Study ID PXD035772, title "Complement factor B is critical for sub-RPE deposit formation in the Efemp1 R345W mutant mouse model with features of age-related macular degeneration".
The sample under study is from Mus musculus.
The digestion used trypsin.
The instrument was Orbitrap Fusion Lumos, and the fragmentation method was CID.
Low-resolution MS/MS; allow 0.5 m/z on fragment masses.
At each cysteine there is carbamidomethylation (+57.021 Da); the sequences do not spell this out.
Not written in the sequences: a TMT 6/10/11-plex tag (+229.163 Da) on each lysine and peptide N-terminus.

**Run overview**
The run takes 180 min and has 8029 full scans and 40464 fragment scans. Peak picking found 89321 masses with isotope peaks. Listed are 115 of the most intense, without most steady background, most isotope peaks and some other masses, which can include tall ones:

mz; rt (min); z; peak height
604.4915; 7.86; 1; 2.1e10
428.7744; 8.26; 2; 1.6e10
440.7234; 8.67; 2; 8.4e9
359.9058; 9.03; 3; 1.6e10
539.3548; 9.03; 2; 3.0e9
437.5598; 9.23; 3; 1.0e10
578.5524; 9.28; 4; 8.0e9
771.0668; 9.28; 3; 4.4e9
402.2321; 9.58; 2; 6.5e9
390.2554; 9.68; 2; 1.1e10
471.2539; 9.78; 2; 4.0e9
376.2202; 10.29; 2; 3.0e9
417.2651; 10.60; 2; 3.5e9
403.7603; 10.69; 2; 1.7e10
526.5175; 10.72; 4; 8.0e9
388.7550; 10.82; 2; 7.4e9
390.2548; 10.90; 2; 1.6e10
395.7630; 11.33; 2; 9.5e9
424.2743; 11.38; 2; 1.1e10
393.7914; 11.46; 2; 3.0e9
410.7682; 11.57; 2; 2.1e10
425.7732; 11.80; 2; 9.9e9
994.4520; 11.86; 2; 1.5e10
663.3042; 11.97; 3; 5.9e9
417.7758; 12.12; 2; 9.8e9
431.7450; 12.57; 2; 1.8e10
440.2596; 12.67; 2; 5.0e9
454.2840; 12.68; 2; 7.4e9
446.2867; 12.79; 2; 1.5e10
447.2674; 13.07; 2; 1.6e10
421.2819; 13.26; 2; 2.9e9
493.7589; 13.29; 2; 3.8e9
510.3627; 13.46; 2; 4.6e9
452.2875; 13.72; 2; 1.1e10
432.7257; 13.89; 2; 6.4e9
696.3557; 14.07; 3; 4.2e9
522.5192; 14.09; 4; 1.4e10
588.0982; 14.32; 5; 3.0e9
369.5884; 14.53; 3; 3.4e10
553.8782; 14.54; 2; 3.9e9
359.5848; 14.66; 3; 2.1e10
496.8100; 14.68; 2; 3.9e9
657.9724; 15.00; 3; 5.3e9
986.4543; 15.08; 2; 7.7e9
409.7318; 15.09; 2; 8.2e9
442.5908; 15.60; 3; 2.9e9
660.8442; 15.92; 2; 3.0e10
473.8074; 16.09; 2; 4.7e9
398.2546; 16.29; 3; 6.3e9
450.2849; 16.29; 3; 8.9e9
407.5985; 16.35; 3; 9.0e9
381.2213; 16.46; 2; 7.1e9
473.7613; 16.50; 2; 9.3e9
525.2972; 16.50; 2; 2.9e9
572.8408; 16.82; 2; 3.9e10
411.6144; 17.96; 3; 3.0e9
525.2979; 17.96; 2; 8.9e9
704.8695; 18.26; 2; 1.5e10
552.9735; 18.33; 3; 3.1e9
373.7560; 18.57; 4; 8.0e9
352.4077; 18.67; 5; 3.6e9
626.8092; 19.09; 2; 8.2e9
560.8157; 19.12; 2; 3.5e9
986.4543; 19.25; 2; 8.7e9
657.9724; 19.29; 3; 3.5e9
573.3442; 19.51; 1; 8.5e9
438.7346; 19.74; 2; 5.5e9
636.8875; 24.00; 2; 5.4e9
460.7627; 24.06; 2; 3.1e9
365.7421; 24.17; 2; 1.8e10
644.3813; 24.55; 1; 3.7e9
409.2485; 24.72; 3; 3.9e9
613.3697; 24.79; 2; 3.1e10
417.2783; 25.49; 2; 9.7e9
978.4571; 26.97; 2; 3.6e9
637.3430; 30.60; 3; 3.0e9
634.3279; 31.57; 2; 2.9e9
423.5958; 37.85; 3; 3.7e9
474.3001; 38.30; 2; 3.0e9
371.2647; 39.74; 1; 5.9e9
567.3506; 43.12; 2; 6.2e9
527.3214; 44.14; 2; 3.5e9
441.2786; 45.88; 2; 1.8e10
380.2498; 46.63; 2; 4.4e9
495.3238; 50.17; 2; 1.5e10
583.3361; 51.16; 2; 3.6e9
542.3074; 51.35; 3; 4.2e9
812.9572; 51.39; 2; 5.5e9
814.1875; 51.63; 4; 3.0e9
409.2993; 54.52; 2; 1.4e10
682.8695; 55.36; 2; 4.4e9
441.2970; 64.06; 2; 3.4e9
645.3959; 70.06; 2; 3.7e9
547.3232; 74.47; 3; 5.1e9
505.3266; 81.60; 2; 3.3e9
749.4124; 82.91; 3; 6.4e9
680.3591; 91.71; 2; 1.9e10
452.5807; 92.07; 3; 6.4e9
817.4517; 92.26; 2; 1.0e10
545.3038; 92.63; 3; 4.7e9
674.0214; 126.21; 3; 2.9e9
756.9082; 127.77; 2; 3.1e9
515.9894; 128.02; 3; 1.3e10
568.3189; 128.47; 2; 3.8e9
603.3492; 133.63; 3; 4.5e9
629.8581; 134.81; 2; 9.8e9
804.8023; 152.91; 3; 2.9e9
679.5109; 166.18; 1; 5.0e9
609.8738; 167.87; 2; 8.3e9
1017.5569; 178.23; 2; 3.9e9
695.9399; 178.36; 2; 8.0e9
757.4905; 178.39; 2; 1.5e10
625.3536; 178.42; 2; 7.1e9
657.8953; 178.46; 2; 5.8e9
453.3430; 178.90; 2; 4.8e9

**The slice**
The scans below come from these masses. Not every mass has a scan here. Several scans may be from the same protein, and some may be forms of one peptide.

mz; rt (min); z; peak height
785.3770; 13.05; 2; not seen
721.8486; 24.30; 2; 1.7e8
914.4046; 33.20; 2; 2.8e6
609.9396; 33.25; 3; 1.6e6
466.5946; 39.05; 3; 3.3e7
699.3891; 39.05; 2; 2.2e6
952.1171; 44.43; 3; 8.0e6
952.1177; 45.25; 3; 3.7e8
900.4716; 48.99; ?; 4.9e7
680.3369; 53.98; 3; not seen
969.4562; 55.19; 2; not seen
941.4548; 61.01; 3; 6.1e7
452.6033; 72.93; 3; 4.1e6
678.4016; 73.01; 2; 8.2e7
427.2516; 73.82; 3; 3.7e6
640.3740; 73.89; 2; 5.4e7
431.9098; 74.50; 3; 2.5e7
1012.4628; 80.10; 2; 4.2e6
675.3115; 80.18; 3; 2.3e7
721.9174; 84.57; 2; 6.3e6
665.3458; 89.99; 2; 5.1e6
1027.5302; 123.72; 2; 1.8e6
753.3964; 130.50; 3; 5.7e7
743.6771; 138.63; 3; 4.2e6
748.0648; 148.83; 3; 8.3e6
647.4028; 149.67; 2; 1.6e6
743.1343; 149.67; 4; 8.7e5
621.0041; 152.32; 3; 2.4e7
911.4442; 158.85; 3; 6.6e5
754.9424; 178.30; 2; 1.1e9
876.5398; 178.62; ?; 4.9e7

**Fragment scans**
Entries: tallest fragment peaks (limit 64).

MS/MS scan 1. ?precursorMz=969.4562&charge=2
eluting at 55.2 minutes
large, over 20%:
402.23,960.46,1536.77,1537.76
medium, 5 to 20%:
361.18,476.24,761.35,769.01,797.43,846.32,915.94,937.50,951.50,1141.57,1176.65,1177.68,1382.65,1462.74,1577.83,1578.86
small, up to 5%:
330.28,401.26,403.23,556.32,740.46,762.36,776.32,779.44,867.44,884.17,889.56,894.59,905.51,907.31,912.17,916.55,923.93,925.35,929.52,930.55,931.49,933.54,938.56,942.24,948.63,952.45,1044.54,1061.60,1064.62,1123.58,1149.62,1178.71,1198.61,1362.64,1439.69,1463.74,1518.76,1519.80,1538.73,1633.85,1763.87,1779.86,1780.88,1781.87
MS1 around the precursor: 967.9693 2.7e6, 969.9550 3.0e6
Best hit: GDPGPSGPP(ox)GIP(ox)GDDGER, probability 75%
Source protein: Collagen alpha-1(V) chain (Col5a1, O88207), if the peptide is right
Peak assignments:
361.18 → y3
402.23 → b2
403.23 → b2 M+1
476.24 → y4
556.32 → b4
740.46 → b6
761.35 → y7
762.36 → y7 M+1
769.01 → y16++
779.44 → b7-H2O
797.43 → b7
894.59 → b8
931.49 → y9
960.46 → precursor-H2O++
1044.54 → y10
1064.62 → b10
1123.58 → y11-H2O
1141.57 → y11
1149.62 → a11
1177.68 → b11
1178.71 → b11 M+1
1198.61 → y12
1382.65 → y14
1439.69 → y15
1462.74 → b14
1463.74 → b14 M+1
1518.76 → y16-H2O
1536.77 → y16
1537.76 → y16 M+1
1577.83 → b15
1578.86 → b15 M+1
1633.85 → y17-H2O
1763.87 → b17

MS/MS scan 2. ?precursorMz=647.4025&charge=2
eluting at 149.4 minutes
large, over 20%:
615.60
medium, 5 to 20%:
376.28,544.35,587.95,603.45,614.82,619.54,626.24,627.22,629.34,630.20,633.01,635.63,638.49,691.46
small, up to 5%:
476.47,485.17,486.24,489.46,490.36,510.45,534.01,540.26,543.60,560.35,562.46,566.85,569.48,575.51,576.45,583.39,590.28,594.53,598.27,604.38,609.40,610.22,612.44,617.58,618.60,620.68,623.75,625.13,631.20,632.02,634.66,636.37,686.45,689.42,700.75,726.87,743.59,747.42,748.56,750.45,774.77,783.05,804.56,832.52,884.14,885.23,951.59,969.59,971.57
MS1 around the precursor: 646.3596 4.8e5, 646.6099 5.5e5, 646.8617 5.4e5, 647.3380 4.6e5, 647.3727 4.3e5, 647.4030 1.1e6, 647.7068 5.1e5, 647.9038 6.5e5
Best hit: LFLM(ox)PAK, probability 90%
Source protein: Electrogenic sodium bicarbonate cotransporter 4 (Slc4a5, E9Q3M5)
Peak assignments:
376.28 → y1
544.35 → y3
575.51 → a3
603.45 → b3
604.38 → b3 M+1
638.49 → precursor-H2O++
691.46 → y4
750.45 → b4
804.56 → y5
951.59 → y6

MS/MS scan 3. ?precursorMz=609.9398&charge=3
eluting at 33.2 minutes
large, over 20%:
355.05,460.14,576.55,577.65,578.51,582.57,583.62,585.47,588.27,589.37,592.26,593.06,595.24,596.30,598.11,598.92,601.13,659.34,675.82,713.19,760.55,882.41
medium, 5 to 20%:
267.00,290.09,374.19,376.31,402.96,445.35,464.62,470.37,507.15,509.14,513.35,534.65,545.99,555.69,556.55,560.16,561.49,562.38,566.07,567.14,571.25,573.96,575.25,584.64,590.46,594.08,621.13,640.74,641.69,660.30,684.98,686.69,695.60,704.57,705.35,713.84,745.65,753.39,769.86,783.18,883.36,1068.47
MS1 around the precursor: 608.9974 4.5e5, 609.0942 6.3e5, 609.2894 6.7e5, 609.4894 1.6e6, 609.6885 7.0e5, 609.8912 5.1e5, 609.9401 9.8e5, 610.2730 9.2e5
Best hit: M(ox)ESCEGETAQGLDR, probability 99%
Source protein: MKIAA3013 protein (Scaf11, Q6ZPE9)
Peak assignments:
290.09 → y2
445.35 → y8++
460.14 → y4
534.65 → b7++
571.25 → y5-NH3
575.25 → b3-H2O
576.55 → b8-H2O++
585.47 → b8++
588.27 → y5
589.37 → y5 M+1
593.06 → b3
594.08 → b3 M+1
659.34 → y6
660.30 → y6 M+1
684.98 → b10++
713.19 → b11++
753.39 → b4
769.86 → b12++
882.41 → b5
883.36 → b5 M+1
1068.47 → b7

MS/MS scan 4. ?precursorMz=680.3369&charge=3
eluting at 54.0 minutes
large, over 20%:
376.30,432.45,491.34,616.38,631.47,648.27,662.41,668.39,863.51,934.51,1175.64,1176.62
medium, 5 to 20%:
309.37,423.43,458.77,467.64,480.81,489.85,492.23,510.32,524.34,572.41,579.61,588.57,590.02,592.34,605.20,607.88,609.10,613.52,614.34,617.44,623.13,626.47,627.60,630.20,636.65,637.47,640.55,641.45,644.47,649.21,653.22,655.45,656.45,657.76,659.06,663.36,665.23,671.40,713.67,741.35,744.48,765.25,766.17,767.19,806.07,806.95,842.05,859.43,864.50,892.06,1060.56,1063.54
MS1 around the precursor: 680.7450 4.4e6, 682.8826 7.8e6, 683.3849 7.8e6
Best hit: NDITADSNDPSSTDK selected as M+1, probability 99%
Source protein: MKIAA3013 protein (Scaf11, Q6ZPE9)
Peak assignments:
376.30 → y1
432.45 → y6++
480.81 → y7-H2O++
489.85 → y7++
491.34 → y2
492.23 → y2 M+1
572.41 → b3
588.57 → b9++
592.34 → y3
648.27 → y10++
662.41 → y4-NH3
663.36 → y4-NH3 M+1
671.40 → b11-H2O++
744.48 → b5
859.43 → b6
863.51 → y6
864.50 → y6 M+1
1060.56 → b8
1175.64 → b9
1176.62 → b9 M+1

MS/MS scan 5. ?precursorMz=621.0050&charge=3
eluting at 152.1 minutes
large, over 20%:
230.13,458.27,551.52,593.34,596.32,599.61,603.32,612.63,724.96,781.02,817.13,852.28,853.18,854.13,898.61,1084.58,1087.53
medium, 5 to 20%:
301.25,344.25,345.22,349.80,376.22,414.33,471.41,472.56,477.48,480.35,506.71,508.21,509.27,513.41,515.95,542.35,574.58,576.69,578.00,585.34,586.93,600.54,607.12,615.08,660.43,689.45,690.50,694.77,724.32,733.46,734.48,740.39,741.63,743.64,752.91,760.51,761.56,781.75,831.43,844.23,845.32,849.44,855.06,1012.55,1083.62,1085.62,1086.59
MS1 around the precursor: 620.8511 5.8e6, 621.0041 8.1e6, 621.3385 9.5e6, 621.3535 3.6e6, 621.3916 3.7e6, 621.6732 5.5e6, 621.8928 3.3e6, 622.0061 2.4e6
Best hit: MQLSNRAAAREAASR, probability 45%
Source protein: Protein mono-ADP-ribosyltransferase PARP16 (Parp16, Q7TMM8), if the peptide is right
Peak assignments:
480.35 → b6++
506.71 → b7-H2O++
515.95 → b7++
542.35 → b8-H2O++
551.52 → b8++
578.00 → b9-H2O++ or y11-H2O++
585.34 → b3-NH3
586.93 → y11++ or b9++
615.08 → precursor-H2O+++
689.45 → y6 or b4
760.51 → y7
761.56 → y7 M+1
831.43 → y8
844.23 → b14++
1012.55 → b7-H2O
1083.62 → b8-H2O

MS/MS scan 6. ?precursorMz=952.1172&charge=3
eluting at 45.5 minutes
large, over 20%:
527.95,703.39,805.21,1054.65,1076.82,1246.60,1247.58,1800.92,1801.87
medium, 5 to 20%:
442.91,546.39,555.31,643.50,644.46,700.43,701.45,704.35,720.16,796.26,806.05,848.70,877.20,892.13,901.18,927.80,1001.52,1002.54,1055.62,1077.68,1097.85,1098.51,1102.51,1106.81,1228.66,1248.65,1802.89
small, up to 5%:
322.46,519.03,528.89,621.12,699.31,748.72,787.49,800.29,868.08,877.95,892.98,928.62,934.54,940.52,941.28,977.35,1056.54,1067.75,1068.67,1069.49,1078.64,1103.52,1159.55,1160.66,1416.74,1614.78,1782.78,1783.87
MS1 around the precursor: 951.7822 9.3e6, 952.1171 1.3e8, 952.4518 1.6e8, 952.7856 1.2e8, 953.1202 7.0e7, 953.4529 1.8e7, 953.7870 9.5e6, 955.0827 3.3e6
Best hit: GDDGEP(ox)GQTGSP(ox)GPTGEP(ox)GPSGPP(ox)GK, probability 65%
Source protein: Collagen alpha-1(V) chain (Col5a1, O88207), if the peptide is right
Peak assignments:
322.46 → y4++
442.91 → y7++
527.95 → y9++
546.39 → y3
621.12 → y11++
643.50 → y4
644.46 → y4 M+1
700.43 → y5
701.45 → y5 M+1
703.39 → b5
704.35 → b5 M+1
720.16 → y13++
787.49 → y6
805.21 → y15++
848.70 → y16++
868.08 → y17-H2O++
877.20 → y17++
892.13 → b17-H2O++
901.18 → b17++
927.80 → y18++
1001.52 → b8
1002.54 → b8 M+1
1054.65 → y9
1055.62 → y9 M+1
1067.75 → y21-H2O++
1076.82 → y21++
1102.51 → b9
1103.52 → b9 M+1
1159.55 → b10
1160.66 → y23-H2O++
1228.66 → b11-H2O
1246.60 → b11
1247.58 → b11 M+1
1416.74 → b13
1614.78 → b15
1782.78 → b17-H2O
1783.87 → b17-H2O M+1
1800.92 → b17
1801.87 → b17 M+1

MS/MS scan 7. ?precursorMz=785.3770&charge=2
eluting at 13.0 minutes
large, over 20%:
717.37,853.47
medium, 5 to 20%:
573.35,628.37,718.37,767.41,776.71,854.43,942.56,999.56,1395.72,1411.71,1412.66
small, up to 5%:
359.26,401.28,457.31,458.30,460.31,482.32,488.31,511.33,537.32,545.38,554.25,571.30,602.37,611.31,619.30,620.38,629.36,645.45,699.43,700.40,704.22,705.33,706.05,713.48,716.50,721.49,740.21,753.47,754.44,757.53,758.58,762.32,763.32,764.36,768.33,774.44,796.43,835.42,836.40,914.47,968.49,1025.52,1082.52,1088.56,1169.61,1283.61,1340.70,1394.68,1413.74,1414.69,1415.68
Best hit: GNSGGDGPAGPP(ox)GER, probability 60% or GNSGGDGPAGP(ox)PGER, probability 10%
The site of the modification is ambiguous.
Source protein: Collagen alpha-1(V) chain (Col5a1, O88207), if the peptide is right
Peak assignments, taking the likeliest candidate:
401.28 → b2
554.25 → y5-NH3
571.30 → y5
611.31 → y6-NH3
628.37 → y6
629.36 → y6 M+1
700.40 → b6-NH3
717.37 → b6
718.37 → b6 M+1
774.44 → b7
776.71 → precursor-H2O++
796.43 → y8
835.42 → y9-H2O
853.47 → y9
914.47 → a9
942.56 → b9
999.56 → b10
1082.52 → y12
1169.61 → y13
1395.72 → b14

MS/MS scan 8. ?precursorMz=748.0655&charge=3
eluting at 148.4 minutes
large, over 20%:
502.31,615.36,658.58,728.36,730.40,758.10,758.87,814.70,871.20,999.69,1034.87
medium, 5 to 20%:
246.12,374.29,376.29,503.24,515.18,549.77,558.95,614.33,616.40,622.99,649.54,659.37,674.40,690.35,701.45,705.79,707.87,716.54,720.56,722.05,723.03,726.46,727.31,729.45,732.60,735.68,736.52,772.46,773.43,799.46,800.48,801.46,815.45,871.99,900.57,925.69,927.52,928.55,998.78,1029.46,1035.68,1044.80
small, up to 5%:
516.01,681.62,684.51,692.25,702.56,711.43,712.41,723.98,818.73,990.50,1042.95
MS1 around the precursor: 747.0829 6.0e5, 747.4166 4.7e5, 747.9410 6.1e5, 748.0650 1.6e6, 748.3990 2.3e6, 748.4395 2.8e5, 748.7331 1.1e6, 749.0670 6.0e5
Best hit: GPMVSAQESQAQAILQQAR, probability 99%
Source protein: Collagen alpha-1(V) chain (Col5a1, O88207)
Peak assignments:
246.12 → y2
374.29 → y3
502.31 → y4
503.24 → y4 M+1
515.18 → b3
516.01 → b3 M+1
549.77 → b9-H2O++
558.95 → b9++
614.33 → b4
615.36 → y5
616.40 → y5 M+1
622.99 → b10++
658.58 → b11++
701.45 → b5
711.43 → y6-NH3
728.36 → y6
729.45 → y6 M+1
758.10 → b13++
772.46 → b6
773.43 → b6 M+1
799.46 → y7
800.48 → y7 M+1
814.70 → b14++ or y15++
871.20 → b15++
900.57 → b7
927.52 → y8
1029.46 → b8
1034.87 → b18++

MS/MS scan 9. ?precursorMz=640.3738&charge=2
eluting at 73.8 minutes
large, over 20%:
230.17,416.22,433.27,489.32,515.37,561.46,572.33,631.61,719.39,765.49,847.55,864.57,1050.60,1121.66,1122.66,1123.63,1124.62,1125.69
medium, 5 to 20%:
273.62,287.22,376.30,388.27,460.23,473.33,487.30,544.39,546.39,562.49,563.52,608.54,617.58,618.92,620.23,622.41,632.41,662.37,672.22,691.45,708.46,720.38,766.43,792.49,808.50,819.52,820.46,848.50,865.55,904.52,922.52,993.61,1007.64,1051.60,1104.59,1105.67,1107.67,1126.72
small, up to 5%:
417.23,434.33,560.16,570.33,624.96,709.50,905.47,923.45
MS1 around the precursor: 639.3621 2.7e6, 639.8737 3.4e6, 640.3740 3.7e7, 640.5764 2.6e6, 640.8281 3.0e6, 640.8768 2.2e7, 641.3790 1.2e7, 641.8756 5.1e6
Best hit: GEVGFQGK, probability 99%
Source protein: Collagen alpha-2(XI) chain (Col11a2, Q64739)
Peak assignments:
287.22 → b1
376.30 → y1
388.27 → a2
416.22 → b2
417.23 → b2 M+1
433.27 → y2
434.33 → y2 M+1
487.30 → a3
515.37 → b3
561.46 → y3
562.49 → y3 M+1
572.33 → b4
631.61 → precursor-H2O++
691.45 → y4-NH3 or a5
708.46 → y4
709.50 → y4 M+1
719.39 → b5
720.38 → b5 M+1
765.49 → y5
766.43 → y5 M+1
819.52 → a6
847.55 → b6 or y6-NH3
864.57 → y6
865.55 → y6 M+1
904.52 → b7
905.47 → b7 M+1
993.61 → y7

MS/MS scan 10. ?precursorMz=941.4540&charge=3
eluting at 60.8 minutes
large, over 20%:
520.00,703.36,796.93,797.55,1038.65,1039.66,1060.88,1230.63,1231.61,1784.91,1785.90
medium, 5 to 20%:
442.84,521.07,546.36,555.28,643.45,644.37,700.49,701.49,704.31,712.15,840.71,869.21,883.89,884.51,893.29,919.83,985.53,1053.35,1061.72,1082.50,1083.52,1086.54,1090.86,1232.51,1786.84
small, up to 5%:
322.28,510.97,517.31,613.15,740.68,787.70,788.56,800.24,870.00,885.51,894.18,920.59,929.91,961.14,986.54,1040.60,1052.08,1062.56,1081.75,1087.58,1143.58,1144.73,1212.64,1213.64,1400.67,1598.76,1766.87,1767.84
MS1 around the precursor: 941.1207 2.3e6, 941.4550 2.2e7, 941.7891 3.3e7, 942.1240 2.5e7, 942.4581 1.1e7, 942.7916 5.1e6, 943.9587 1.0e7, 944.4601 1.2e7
Best hit: GDDGEPGQTGSP(ox)GPTGEPGPSGPP(ox)GK, probability 75%
Source protein: Collagen alpha-1(V) chain (Col5a1, O88207), if the peptide is right
Peak assignments:
322.28 → y4++
442.84 → y7++
517.31 → b3
520.00 → y9++
643.45 → y4
644.37 → y4 M+1
700.49 → y5
701.49 → y5 M+1
703.36 → b5
704.31 → b5 M+1
712.15 → y13++
796.93 → y15++
840.71 → y16++
869.21 → y17++
884.51 → y7
885.51 → y7 M+1
893.29 → b17++
919.83 → y18++
961.14 → b19-H2O++
985.53 → b8
986.54 → b8 M+1
1038.65 → y9
1039.66 → y9 M+1
1060.88 → y21++
1086.54 → b9
1087.58 → b9 M+1
1143.58 → b10
1144.73 → y23-H2O++
1212.64 → b11-H2O
1230.63 → b11
1231.61 → b11 M+1
1400.67 → b13
1598.76 → b15
1766.87 → b17-H2O
1784.91 → b17
1785.90 → b17 M+1

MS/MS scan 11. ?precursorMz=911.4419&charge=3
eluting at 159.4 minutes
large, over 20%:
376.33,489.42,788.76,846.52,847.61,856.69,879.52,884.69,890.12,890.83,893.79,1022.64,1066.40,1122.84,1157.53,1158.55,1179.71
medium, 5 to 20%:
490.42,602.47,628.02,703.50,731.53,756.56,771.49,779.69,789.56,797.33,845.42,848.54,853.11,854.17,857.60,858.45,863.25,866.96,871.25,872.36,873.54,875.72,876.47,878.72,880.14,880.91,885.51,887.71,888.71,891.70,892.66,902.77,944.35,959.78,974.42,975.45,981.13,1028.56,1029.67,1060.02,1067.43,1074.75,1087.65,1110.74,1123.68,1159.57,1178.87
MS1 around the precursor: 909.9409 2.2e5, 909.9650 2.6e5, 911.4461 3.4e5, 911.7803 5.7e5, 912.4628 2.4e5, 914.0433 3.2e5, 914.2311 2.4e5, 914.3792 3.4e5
Best hit: EPEGEEQEPQEM(ox)DIDEILK, probability 99%
Source protein: Chromodomain-helicase-DNA-binding protein 1 (Chd1, P40201)
Peak assignments:
376.33 → y1
489.42 → y2
490.42 → y2 M+1
602.47 → y3
628.02 → b9++
731.53 → y4
756.56 → b11++
771.49 → b5
788.76 → y11++
846.52 → y5
853.11 → y12++
887.71 → b13++
959.78 → y6
1028.56 → b7
1029.67 → b7 M+1
1066.40 → b16++
1074.75 → y7 or y16++
1122.84 → b17++
1157.53 → b8
1158.55 → b8 M+1

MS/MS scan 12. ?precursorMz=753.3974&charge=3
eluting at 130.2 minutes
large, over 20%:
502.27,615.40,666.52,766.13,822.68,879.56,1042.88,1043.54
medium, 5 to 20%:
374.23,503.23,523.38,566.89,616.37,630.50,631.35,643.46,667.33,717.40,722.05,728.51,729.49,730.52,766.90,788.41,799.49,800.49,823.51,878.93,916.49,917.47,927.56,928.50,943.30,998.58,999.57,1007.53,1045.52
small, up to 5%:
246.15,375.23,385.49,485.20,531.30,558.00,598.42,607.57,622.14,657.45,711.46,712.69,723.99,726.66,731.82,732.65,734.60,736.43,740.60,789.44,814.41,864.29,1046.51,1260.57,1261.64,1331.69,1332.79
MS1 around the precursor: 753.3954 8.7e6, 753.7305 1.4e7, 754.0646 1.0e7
Relative to scan 8, the neutral mass is about 16.00 Da heavier. Recurring here: scan 8's y2, y3, y4, y5, y6, y7 and y8. Moved by the same mass: that scan's b3 to 531.30, b4 to 630.50, b5 to 717.40, b6 to 788.41, b7 to 916.49.
Best hit: GPM(ox)VSAQESQAQAILQQAR, probability 99%
Source protein: Collagen alpha-1(V) chain (Col5a1, O88207)
Peak assignments:
246.15 → y2
374.23 → y3
375.23 → y3 M+1
502.27 → y4
503.23 → y4 M+1
523.38 → b8++
531.30 → b3
566.89 → b9++
607.57 → y11++
615.40 → y5
616.37 → y5 M+1
630.50 → b4
657.45 → b11-H2O++
666.52 → b11++
711.46 → y6-NH3
717.40 → b5
728.51 → y6
729.49 → y6 M+1
730.52 → b12++
766.13 → b13++
788.41 → b6
789.44 → b6 M+1
799.49 → y7
800.49 → y7 M+1
822.68 → b14++
878.93 → b15++
916.49 → b7
917.47 → b7 M+1
927.56 → y8
928.50 → y8 M+1
998.58 → y9
999.57 → y9 M+1
1042.88 → b18++
1045.52 → b8
1046.51 → b8 M+1
1260.57 → b10
1331.69 → b11
1332.79 → b11 M+1

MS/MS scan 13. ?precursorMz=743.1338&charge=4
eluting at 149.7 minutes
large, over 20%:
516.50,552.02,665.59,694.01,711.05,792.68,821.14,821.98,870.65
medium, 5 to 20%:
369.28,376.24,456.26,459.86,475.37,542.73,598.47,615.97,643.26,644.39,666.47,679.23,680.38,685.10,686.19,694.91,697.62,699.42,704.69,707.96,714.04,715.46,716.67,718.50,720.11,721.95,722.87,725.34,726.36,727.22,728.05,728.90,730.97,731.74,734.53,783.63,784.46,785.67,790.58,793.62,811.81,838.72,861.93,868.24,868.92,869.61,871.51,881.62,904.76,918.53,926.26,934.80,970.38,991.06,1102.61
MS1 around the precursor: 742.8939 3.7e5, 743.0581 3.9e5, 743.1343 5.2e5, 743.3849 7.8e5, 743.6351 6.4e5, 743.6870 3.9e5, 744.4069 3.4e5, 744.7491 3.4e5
Best hit: VASSSQELAQVGPAAM(ox)LN(deam)GQSLQSPPR, probability 55% or VASSSQELAQVGPAAM(ox)LNGQ(deam)SLQSPPR, probability 20% or VASSSQELAQVGP(ox)AAMLNGQ(deam)SLQSPPR, probability 10%
The site of the modification is ambiguous.
Source protein: Synaptopodin 2-like protein (Synpo2l, Q8BWB1)
Peak assignments, taking the likeliest candidate:
369.28 → y3
456.26 → y4
459.86 → b7++
552.02 → b9++
643.26 → b5-H2O
665.59 → b11++
697.62 → y6
792.68 → y15++
821.14 → y16++
870.65 → y17++
918.53 → b7
934.80 → y18++ or b17-H2O++
970.38 → y19++
1102.61 → b9

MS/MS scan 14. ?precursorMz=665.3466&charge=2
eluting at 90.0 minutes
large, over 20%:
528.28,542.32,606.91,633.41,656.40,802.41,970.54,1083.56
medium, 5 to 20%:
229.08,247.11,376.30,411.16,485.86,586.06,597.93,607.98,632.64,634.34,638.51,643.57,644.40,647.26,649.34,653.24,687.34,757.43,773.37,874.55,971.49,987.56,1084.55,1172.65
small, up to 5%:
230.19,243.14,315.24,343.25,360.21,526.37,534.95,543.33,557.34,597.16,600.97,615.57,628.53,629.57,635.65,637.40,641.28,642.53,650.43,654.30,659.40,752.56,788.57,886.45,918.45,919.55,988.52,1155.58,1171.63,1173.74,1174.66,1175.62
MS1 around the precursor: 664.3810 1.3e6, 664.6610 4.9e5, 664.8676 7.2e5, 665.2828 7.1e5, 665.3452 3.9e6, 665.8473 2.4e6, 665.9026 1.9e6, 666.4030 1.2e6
Best hit: QGQGSDPAIEV, probability 98%
Source protein: Galactosylgalactosylxylosylprotein 3-beta-glucuronosyltransferase 3 (B3gat3, P58158)
Peak assignments:
229.08 → y2-H2O
247.11 → y2
360.21 → y3
526.37 → b3-NH3
528.28 → y5
543.33 → b3
656.40 → precursor-H2O++
659.40 → a5
687.34 → b5
802.41 → b6
970.54 → b8
971.49 → b8 M+1
1083.56 → b9
1084.55 → b9 M+1

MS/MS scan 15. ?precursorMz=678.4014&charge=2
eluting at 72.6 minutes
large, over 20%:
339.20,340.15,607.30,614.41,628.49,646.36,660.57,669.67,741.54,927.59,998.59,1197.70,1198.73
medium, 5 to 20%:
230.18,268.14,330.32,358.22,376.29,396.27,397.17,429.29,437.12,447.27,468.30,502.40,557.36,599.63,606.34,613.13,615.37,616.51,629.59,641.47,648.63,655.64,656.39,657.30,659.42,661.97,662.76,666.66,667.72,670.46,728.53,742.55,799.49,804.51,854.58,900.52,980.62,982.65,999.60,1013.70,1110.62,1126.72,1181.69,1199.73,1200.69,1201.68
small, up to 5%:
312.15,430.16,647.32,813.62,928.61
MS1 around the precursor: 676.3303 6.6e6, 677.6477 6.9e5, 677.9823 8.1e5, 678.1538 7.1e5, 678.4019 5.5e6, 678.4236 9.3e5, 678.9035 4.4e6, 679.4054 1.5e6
Against scan 8, the neutral mass is about 886.39 Da lighter. Recurring here: that scan's y4, y5, y6, y7 and y8.
Best hit: QAQAILQQAR, probability 99%
Source protein: Collagen alpha-1(V) chain (Col5a1, O88207) (or a close relative)
Peak assignments:
330.32 → a1
358.22 → b1
429.29 → b2
430.16 → b2 M+1
502.40 → y4
557.36 → b3
615.37 → y5
616.51 → y5 M+1
628.49 → b4
629.59 → b4 M+1
669.67 → precursor-H2O++
728.53 → y6
741.54 → b5
742.55 → b5 M+1
799.49 → y7
854.58 → b6
927.59 → y8
928.61 → y8 M+1
980.62 → y9-H2O
982.65 → b7
998.59 → y9
999.60 → y9 M+1
1110.62 → b8
1181.69 → b9

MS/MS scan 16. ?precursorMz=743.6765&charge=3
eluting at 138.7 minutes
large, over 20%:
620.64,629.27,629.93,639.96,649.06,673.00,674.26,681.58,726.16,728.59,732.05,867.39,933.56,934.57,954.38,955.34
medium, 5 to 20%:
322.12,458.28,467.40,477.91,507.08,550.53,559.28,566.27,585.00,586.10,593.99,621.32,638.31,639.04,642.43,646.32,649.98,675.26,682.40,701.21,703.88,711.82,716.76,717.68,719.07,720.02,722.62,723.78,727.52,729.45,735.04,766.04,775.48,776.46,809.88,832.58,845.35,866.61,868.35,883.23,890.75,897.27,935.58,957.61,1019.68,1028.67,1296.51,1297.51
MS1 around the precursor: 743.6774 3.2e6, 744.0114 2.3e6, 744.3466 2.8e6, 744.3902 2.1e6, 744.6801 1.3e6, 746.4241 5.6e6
Best hit: W(kyn)LLEGTPSSASEGDEDM(ox)R, probability 85%
Source protein: Paralemmin-1 (Palm, Q9Z0P4)
Peak assignments:
322.12 → y2
467.40 → b6++
477.91 → y8++
566.27 → y4
593.99 → b9-H2O++
629.27 → b10-H2O++
638.31 → b10++
639.96 → y12-H2O++
646.32 → b3
649.06 → y12++
673.00 → b11-H2O++
766.04 → b13-H2O++
775.48 → b4
776.46 → b4 M+1
832.58 → b5 or b14++
867.39 → y7
868.35 → y7 M+1
933.56 → b6
934.57 → b6 M+1
954.38 → y8
955.34 → y8 M+1
1296.51 → y12
1297.51 → y12 M+1

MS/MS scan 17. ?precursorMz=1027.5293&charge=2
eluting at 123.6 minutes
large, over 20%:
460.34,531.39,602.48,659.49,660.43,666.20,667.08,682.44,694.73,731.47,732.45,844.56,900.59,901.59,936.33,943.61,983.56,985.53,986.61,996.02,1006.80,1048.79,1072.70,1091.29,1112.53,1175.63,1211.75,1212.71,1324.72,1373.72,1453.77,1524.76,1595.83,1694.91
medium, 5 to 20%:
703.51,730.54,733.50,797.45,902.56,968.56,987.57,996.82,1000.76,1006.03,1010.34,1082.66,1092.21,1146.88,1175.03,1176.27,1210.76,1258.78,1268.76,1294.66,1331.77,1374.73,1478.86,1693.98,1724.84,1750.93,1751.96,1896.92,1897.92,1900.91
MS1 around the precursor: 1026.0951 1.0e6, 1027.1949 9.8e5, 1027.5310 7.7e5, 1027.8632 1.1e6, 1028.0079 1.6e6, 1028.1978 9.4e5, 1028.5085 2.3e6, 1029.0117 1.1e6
Best hit: no reliable match

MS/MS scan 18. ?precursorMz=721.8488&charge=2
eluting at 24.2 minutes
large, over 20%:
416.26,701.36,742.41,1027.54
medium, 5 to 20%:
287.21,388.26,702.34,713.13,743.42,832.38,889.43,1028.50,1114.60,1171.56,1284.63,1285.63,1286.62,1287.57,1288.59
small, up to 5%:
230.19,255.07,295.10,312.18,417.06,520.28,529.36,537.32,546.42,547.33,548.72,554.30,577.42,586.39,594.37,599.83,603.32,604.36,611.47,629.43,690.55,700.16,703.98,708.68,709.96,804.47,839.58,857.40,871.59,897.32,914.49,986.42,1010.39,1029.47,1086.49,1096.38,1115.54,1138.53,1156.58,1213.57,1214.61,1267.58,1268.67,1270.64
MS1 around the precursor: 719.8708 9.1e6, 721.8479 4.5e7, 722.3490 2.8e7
Best hit: GEP(ox)GDMGPQGPR, probability 99%
Source protein: Collagen alpha-1(V) chain (Col5a1, O88207)
Peak assignments:
287.21 → b1
312.18 → y3-NH3
388.26 → a2
416.26 → b2
554.30 → y5
586.39 → b4
611.47 → y6
701.36 → b5
702.34 → b5 M+1
713.13 → precursor-H2O++
742.41 → y7
743.42 → y7 M+1
832.38 → b6
889.43 → b7
1027.54 → y10
1028.50 → y10 M+1
1114.60 → b9
1115.54 → b9 M+1
1156.58 → y11
1171.56 → b10
1268.67 → b11

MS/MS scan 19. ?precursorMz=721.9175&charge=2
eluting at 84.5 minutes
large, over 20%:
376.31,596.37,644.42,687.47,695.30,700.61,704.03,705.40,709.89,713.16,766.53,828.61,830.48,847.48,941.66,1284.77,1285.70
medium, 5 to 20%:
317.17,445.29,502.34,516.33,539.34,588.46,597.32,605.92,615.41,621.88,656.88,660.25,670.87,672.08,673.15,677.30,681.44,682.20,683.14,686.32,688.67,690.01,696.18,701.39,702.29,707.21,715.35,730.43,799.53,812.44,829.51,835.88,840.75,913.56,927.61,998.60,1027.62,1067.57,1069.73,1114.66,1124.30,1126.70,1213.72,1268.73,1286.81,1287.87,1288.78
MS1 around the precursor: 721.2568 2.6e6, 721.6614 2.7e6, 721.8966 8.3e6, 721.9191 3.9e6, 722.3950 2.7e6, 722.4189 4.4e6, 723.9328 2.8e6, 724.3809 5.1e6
Relative to scan 15, this peptide measures about 87.03 Da heavier. Shared peaks include scan 15's y4, y5, y7, y8 and y9. Moved by the same mass: scan 15's b1 to 445.29 (b2 here), b2 to 516.33 (b3 here), b3 to 644.42 (b4 here), b4 to 715.35 (b5 here), b5 to 828.61 (b6 here).
Best hit: SQAQAILQQAR, probability 99%
Source protein: Collagen alpha-1(V) chain (Col5a1, O88207)
Peak assignments:
317.17 → b1
445.29 → b2
502.34 → y4
516.33 → b3
615.41 → y5
644.42 → b4
687.47 → a5
713.16 → precursor-H2O++
715.35 → b5
799.53 → y7
828.61 → b6
829.51 → b6 M+1
927.61 → y8
941.66 → b7
998.60 → y9
1069.73 → b8
1126.70 → y10
1268.73 → b10

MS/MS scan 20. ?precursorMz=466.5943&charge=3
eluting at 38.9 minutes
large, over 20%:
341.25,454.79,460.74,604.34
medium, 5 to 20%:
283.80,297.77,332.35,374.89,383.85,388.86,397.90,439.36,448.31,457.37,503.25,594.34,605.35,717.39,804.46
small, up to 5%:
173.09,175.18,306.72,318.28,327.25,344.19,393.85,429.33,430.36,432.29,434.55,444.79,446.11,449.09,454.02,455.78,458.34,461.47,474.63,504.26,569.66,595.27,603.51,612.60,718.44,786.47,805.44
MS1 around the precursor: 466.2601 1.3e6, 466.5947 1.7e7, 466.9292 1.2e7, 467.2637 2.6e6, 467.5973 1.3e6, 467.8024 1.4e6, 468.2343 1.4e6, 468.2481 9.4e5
Best hit: NIHSLTAQER, probability 99%
Source protein: L-dopachrome tautomerase (Dct, P29812)
Peak assignments:
175.18 → y1
297.77 → b3++
332.35 → b4-H2O++
341.25 → b4++
388.86 → b5-H2O++
393.85 → y7-H2O++
397.90 → b5++
429.33 → a2
432.29 → y3
439.36 → b2-H2O or b6-H2O++
448.31 → b6++
457.37 → b2
458.34 → b2 M+1
460.74 → precursor-H2O+++
503.25 → y4
504.26 → y4 M+1
594.34 → b3
595.27 → b3 M+1
603.51 → b9-H2O++
604.34 → y5
605.35 → y5 M+1
612.60 → b9++
717.39 → y6
718.44 → y6 M+1
804.46 → y7
805.44 → y7 M+1

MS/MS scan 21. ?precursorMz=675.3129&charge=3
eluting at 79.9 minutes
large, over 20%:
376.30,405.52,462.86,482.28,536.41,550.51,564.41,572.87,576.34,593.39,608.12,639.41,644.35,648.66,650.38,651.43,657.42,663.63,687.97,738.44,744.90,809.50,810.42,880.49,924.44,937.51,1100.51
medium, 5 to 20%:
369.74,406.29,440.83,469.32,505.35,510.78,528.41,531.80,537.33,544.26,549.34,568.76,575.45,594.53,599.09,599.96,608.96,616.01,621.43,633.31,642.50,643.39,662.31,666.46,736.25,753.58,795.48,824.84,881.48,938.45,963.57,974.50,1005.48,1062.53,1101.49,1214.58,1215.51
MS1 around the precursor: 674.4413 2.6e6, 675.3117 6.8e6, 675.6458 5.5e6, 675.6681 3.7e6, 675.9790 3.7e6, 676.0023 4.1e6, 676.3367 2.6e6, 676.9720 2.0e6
Best hit: CTGNFAGYNCGGCK, probability 99%
Source protein: L-dopachrome tautomerase (Dct, P29812)
Peak assignments:
376.30 → y1
462.86 → y6++
469.32 → b7++
536.41 → y2
537.33 → y2 M+1
544.26 → y7++
572.87 → y8++
593.39 → y3
594.53 → y3 M+1
608.12 → b9++ or y9++
644.35 → b4-H2O
650.38 → y4
651.43 → y4 M+1
662.31 → b4
687.97 → b10++
744.90 → b12++
809.50 → b5
810.42 → y5
824.84 → b13++
880.49 → b6
881.48 → b6 M+1
924.44 → y6
937.51 → b7
938.45 → b7 M+1
1100.51 → b8
1101.49 → b8 M+1
1214.58 → b9

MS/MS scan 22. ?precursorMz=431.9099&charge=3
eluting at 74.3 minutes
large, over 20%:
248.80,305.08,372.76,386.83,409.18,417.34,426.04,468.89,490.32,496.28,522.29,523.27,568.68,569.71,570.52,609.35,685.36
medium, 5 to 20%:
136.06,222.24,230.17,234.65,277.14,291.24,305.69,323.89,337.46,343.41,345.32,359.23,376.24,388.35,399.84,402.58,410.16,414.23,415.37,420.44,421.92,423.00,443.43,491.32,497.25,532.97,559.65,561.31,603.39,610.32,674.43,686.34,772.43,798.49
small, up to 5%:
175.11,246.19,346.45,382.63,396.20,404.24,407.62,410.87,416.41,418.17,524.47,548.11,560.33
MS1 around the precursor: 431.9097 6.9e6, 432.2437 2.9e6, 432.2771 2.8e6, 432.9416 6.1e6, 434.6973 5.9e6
Best hit: EHLYLYAR, probability 99%
Source protein: Retinal-specific phospholipid-transporting ATPase ABCA4 (Abca4, O35600)
Peak assignments:
136.06 → imm(Y)
175.11 → y1
246.19 → y2
248.80 → b2++
305.08 → b3++
343.41 → y5++
359.23 → b1
386.83 → b4++
399.84 → y6++
409.18 → y3
410.16 → y3 M+1
426.04 → precursor-H2O+++
443.43 → b5++
496.28 → b2
497.25 → b2 M+1
522.29 → y4
523.27 → y4 M+1
560.33 → b7++
609.35 → b3
610.32 → b3 M+1
685.36 → y5
686.34 → y5 M+1
772.43 → b4
798.49 → y6

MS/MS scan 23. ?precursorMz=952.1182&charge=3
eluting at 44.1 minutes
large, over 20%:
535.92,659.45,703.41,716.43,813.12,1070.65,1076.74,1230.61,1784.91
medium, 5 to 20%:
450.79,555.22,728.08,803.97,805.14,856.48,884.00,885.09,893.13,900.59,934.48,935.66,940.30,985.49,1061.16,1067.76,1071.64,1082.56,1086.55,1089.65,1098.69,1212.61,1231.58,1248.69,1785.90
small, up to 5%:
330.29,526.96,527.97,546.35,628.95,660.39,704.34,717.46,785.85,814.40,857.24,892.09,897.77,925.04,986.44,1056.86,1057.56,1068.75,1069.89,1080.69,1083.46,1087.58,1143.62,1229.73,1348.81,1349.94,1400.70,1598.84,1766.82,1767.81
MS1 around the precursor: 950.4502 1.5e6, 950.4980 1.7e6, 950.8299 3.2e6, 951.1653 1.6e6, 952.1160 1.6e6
Best hit: GDDGEPGQTGSP(ox)GPTGEP(ox)GPSGP(ox)P(ox)GK, probability 70%
Source protein: Collagen alpha-1(V) chain (Col5a1, O88207), if the peptide is right
Peak assignments:
330.29 → y4++
450.79 → y7++
535.92 → y9++
628.95 → y11++
659.45 → y4
660.39 → y4 M+1
703.41 → b5
704.34 → b5 M+1
716.43 → y5
717.46 → y5 M+1
728.08 → y13++
803.97 → y15-H2O++
813.12 → y15++
856.48 → y16++
884.00 → b17-H2O++
885.09 → y17++
893.13 → b17++
900.59 → y7
935.66 → y18++
985.49 → b8
986.44 → b8 M+1
1061.16 → b21-H2O++
1067.76 → y21-H2O++
1070.65 → y9
1071.64 → y9 M+1
1076.74 → y21++
1086.55 → b9
1087.58 → b9 M+1
1089.65 → b22-H2O++
1098.69 → b22++
1143.62 → b10
1212.61 → b11-H2O
1230.61 → b11
1231.58 → b11 M+1
1400.70 → b13
1598.84 → b15
1766.82 → b17-H2O
1784.91 → b17
1785.90 → b17 M+1

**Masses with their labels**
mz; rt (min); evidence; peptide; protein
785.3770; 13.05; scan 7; GNSGGDGPAGPP(ox)GER (uncertain); Col5a1, if the peptide is right
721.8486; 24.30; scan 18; GEP(ox)GDMGPQGPR; Col5a1
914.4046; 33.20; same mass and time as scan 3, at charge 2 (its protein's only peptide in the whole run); M(ox)ESCEGETAQGLDR; Scaf11 (rests on one peptide)
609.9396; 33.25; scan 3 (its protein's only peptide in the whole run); M(ox)ESCEGETAQGLDR; Scaf11 (rests on one peptide)
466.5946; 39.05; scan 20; NIHSLTAQER; Dct
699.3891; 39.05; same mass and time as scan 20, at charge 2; NIHSLTAQER; Dct
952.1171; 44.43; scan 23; GDDGEPGQTGSP(ox)GPTGEP(ox)GPSGP(ox)P(ox)GK (uncertain); Col5a1, if the peptide is right
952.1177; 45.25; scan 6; GDDGEP(ox)GQTGSP(ox)GPTGEP(ox)GPSGPP(ox)GK (uncertain); Col5a1, if the peptide is right
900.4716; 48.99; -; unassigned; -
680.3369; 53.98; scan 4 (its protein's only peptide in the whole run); NDITADSNDPSSTDK selected as M+1; Scaf11 (rests on one peptide)
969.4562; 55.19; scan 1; GDPGPSGPP(ox)GIP(ox)GDDGER (uncertain); Col5a1, if the peptide is right
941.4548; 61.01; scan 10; GDDGEPGQTGSP(ox)GPTGEPGPSGPP(ox)GK (uncertain); Col5a1, if the peptide is right
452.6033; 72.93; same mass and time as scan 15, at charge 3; QAQAILQQAR; Col5a1 (or a close relative)
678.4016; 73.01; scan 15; QAQAILQQAR; Col5a1 (or a close relative)
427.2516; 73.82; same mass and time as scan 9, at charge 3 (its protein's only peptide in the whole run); GEVGFQGK; Col11a2 (rests on one peptide)
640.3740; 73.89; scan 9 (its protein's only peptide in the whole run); GEVGFQGK; Col11a2 (rests on one peptide)
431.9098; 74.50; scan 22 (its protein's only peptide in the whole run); EHLYLYAR; Abca4 (rests on one peptide)
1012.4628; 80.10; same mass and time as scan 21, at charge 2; CTGNFAGYNCGGCK; Dct
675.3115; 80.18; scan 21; CTGNFAGYNCGGCK; Dct
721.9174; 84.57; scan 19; SQAQAILQQAR; Col5a1
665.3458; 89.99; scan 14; QGQGSDPAIEV; B3gat3
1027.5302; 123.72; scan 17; unassigned; -
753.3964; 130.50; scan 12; GPM(ox)VSAQESQAQAILQQAR; Col5a1
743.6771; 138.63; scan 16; W(kyn)LLEGTPSSASEGDEDM(ox)R; Palm
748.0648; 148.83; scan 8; GPMVSAQESQAQAILQQAR; Col5a1
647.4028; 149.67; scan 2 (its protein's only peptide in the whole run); LFLM(ox)PAK; Slc4a5 (rests on one peptide)
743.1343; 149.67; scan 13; VASSSQELAQVGPAAM(ox)LN(deam)GQSLQSPPR (site uncertain); Synpo2l
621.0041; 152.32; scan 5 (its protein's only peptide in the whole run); MQLSNRAAAREAASR (only a guess); Parp16, if the peptide is right (rests on one peptide)
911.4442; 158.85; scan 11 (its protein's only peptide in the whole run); EPEGEEQEPQEM(ox)DIDEILK; Chd1 (rests on one peptide)
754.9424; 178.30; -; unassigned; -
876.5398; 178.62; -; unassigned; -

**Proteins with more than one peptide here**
- Scans 3 and 4: 2 peptides of MKIAA3013 protein (Scaf11, Q6ZPE9). These scans cover residues 639-652 and 1053-1067 of its 1461 residues.
- Scans 8, 12, 15, 18 and 19: 4 peptides of Collagen alpha-1(V) chain (Col5a1, O88207). These scans cover residues 536-554 and 583-594 of its 1838 residues. 1 of the peptides could also come from a close relative. Scans 1, 6, 7, 10 and 23 may belong here too.
- Scans 20 and 21: 2 peptides of L-dopachrome tautomerase (Dct, P29812). These scans cover residues 97-110 and 129-138 of its 517 residues.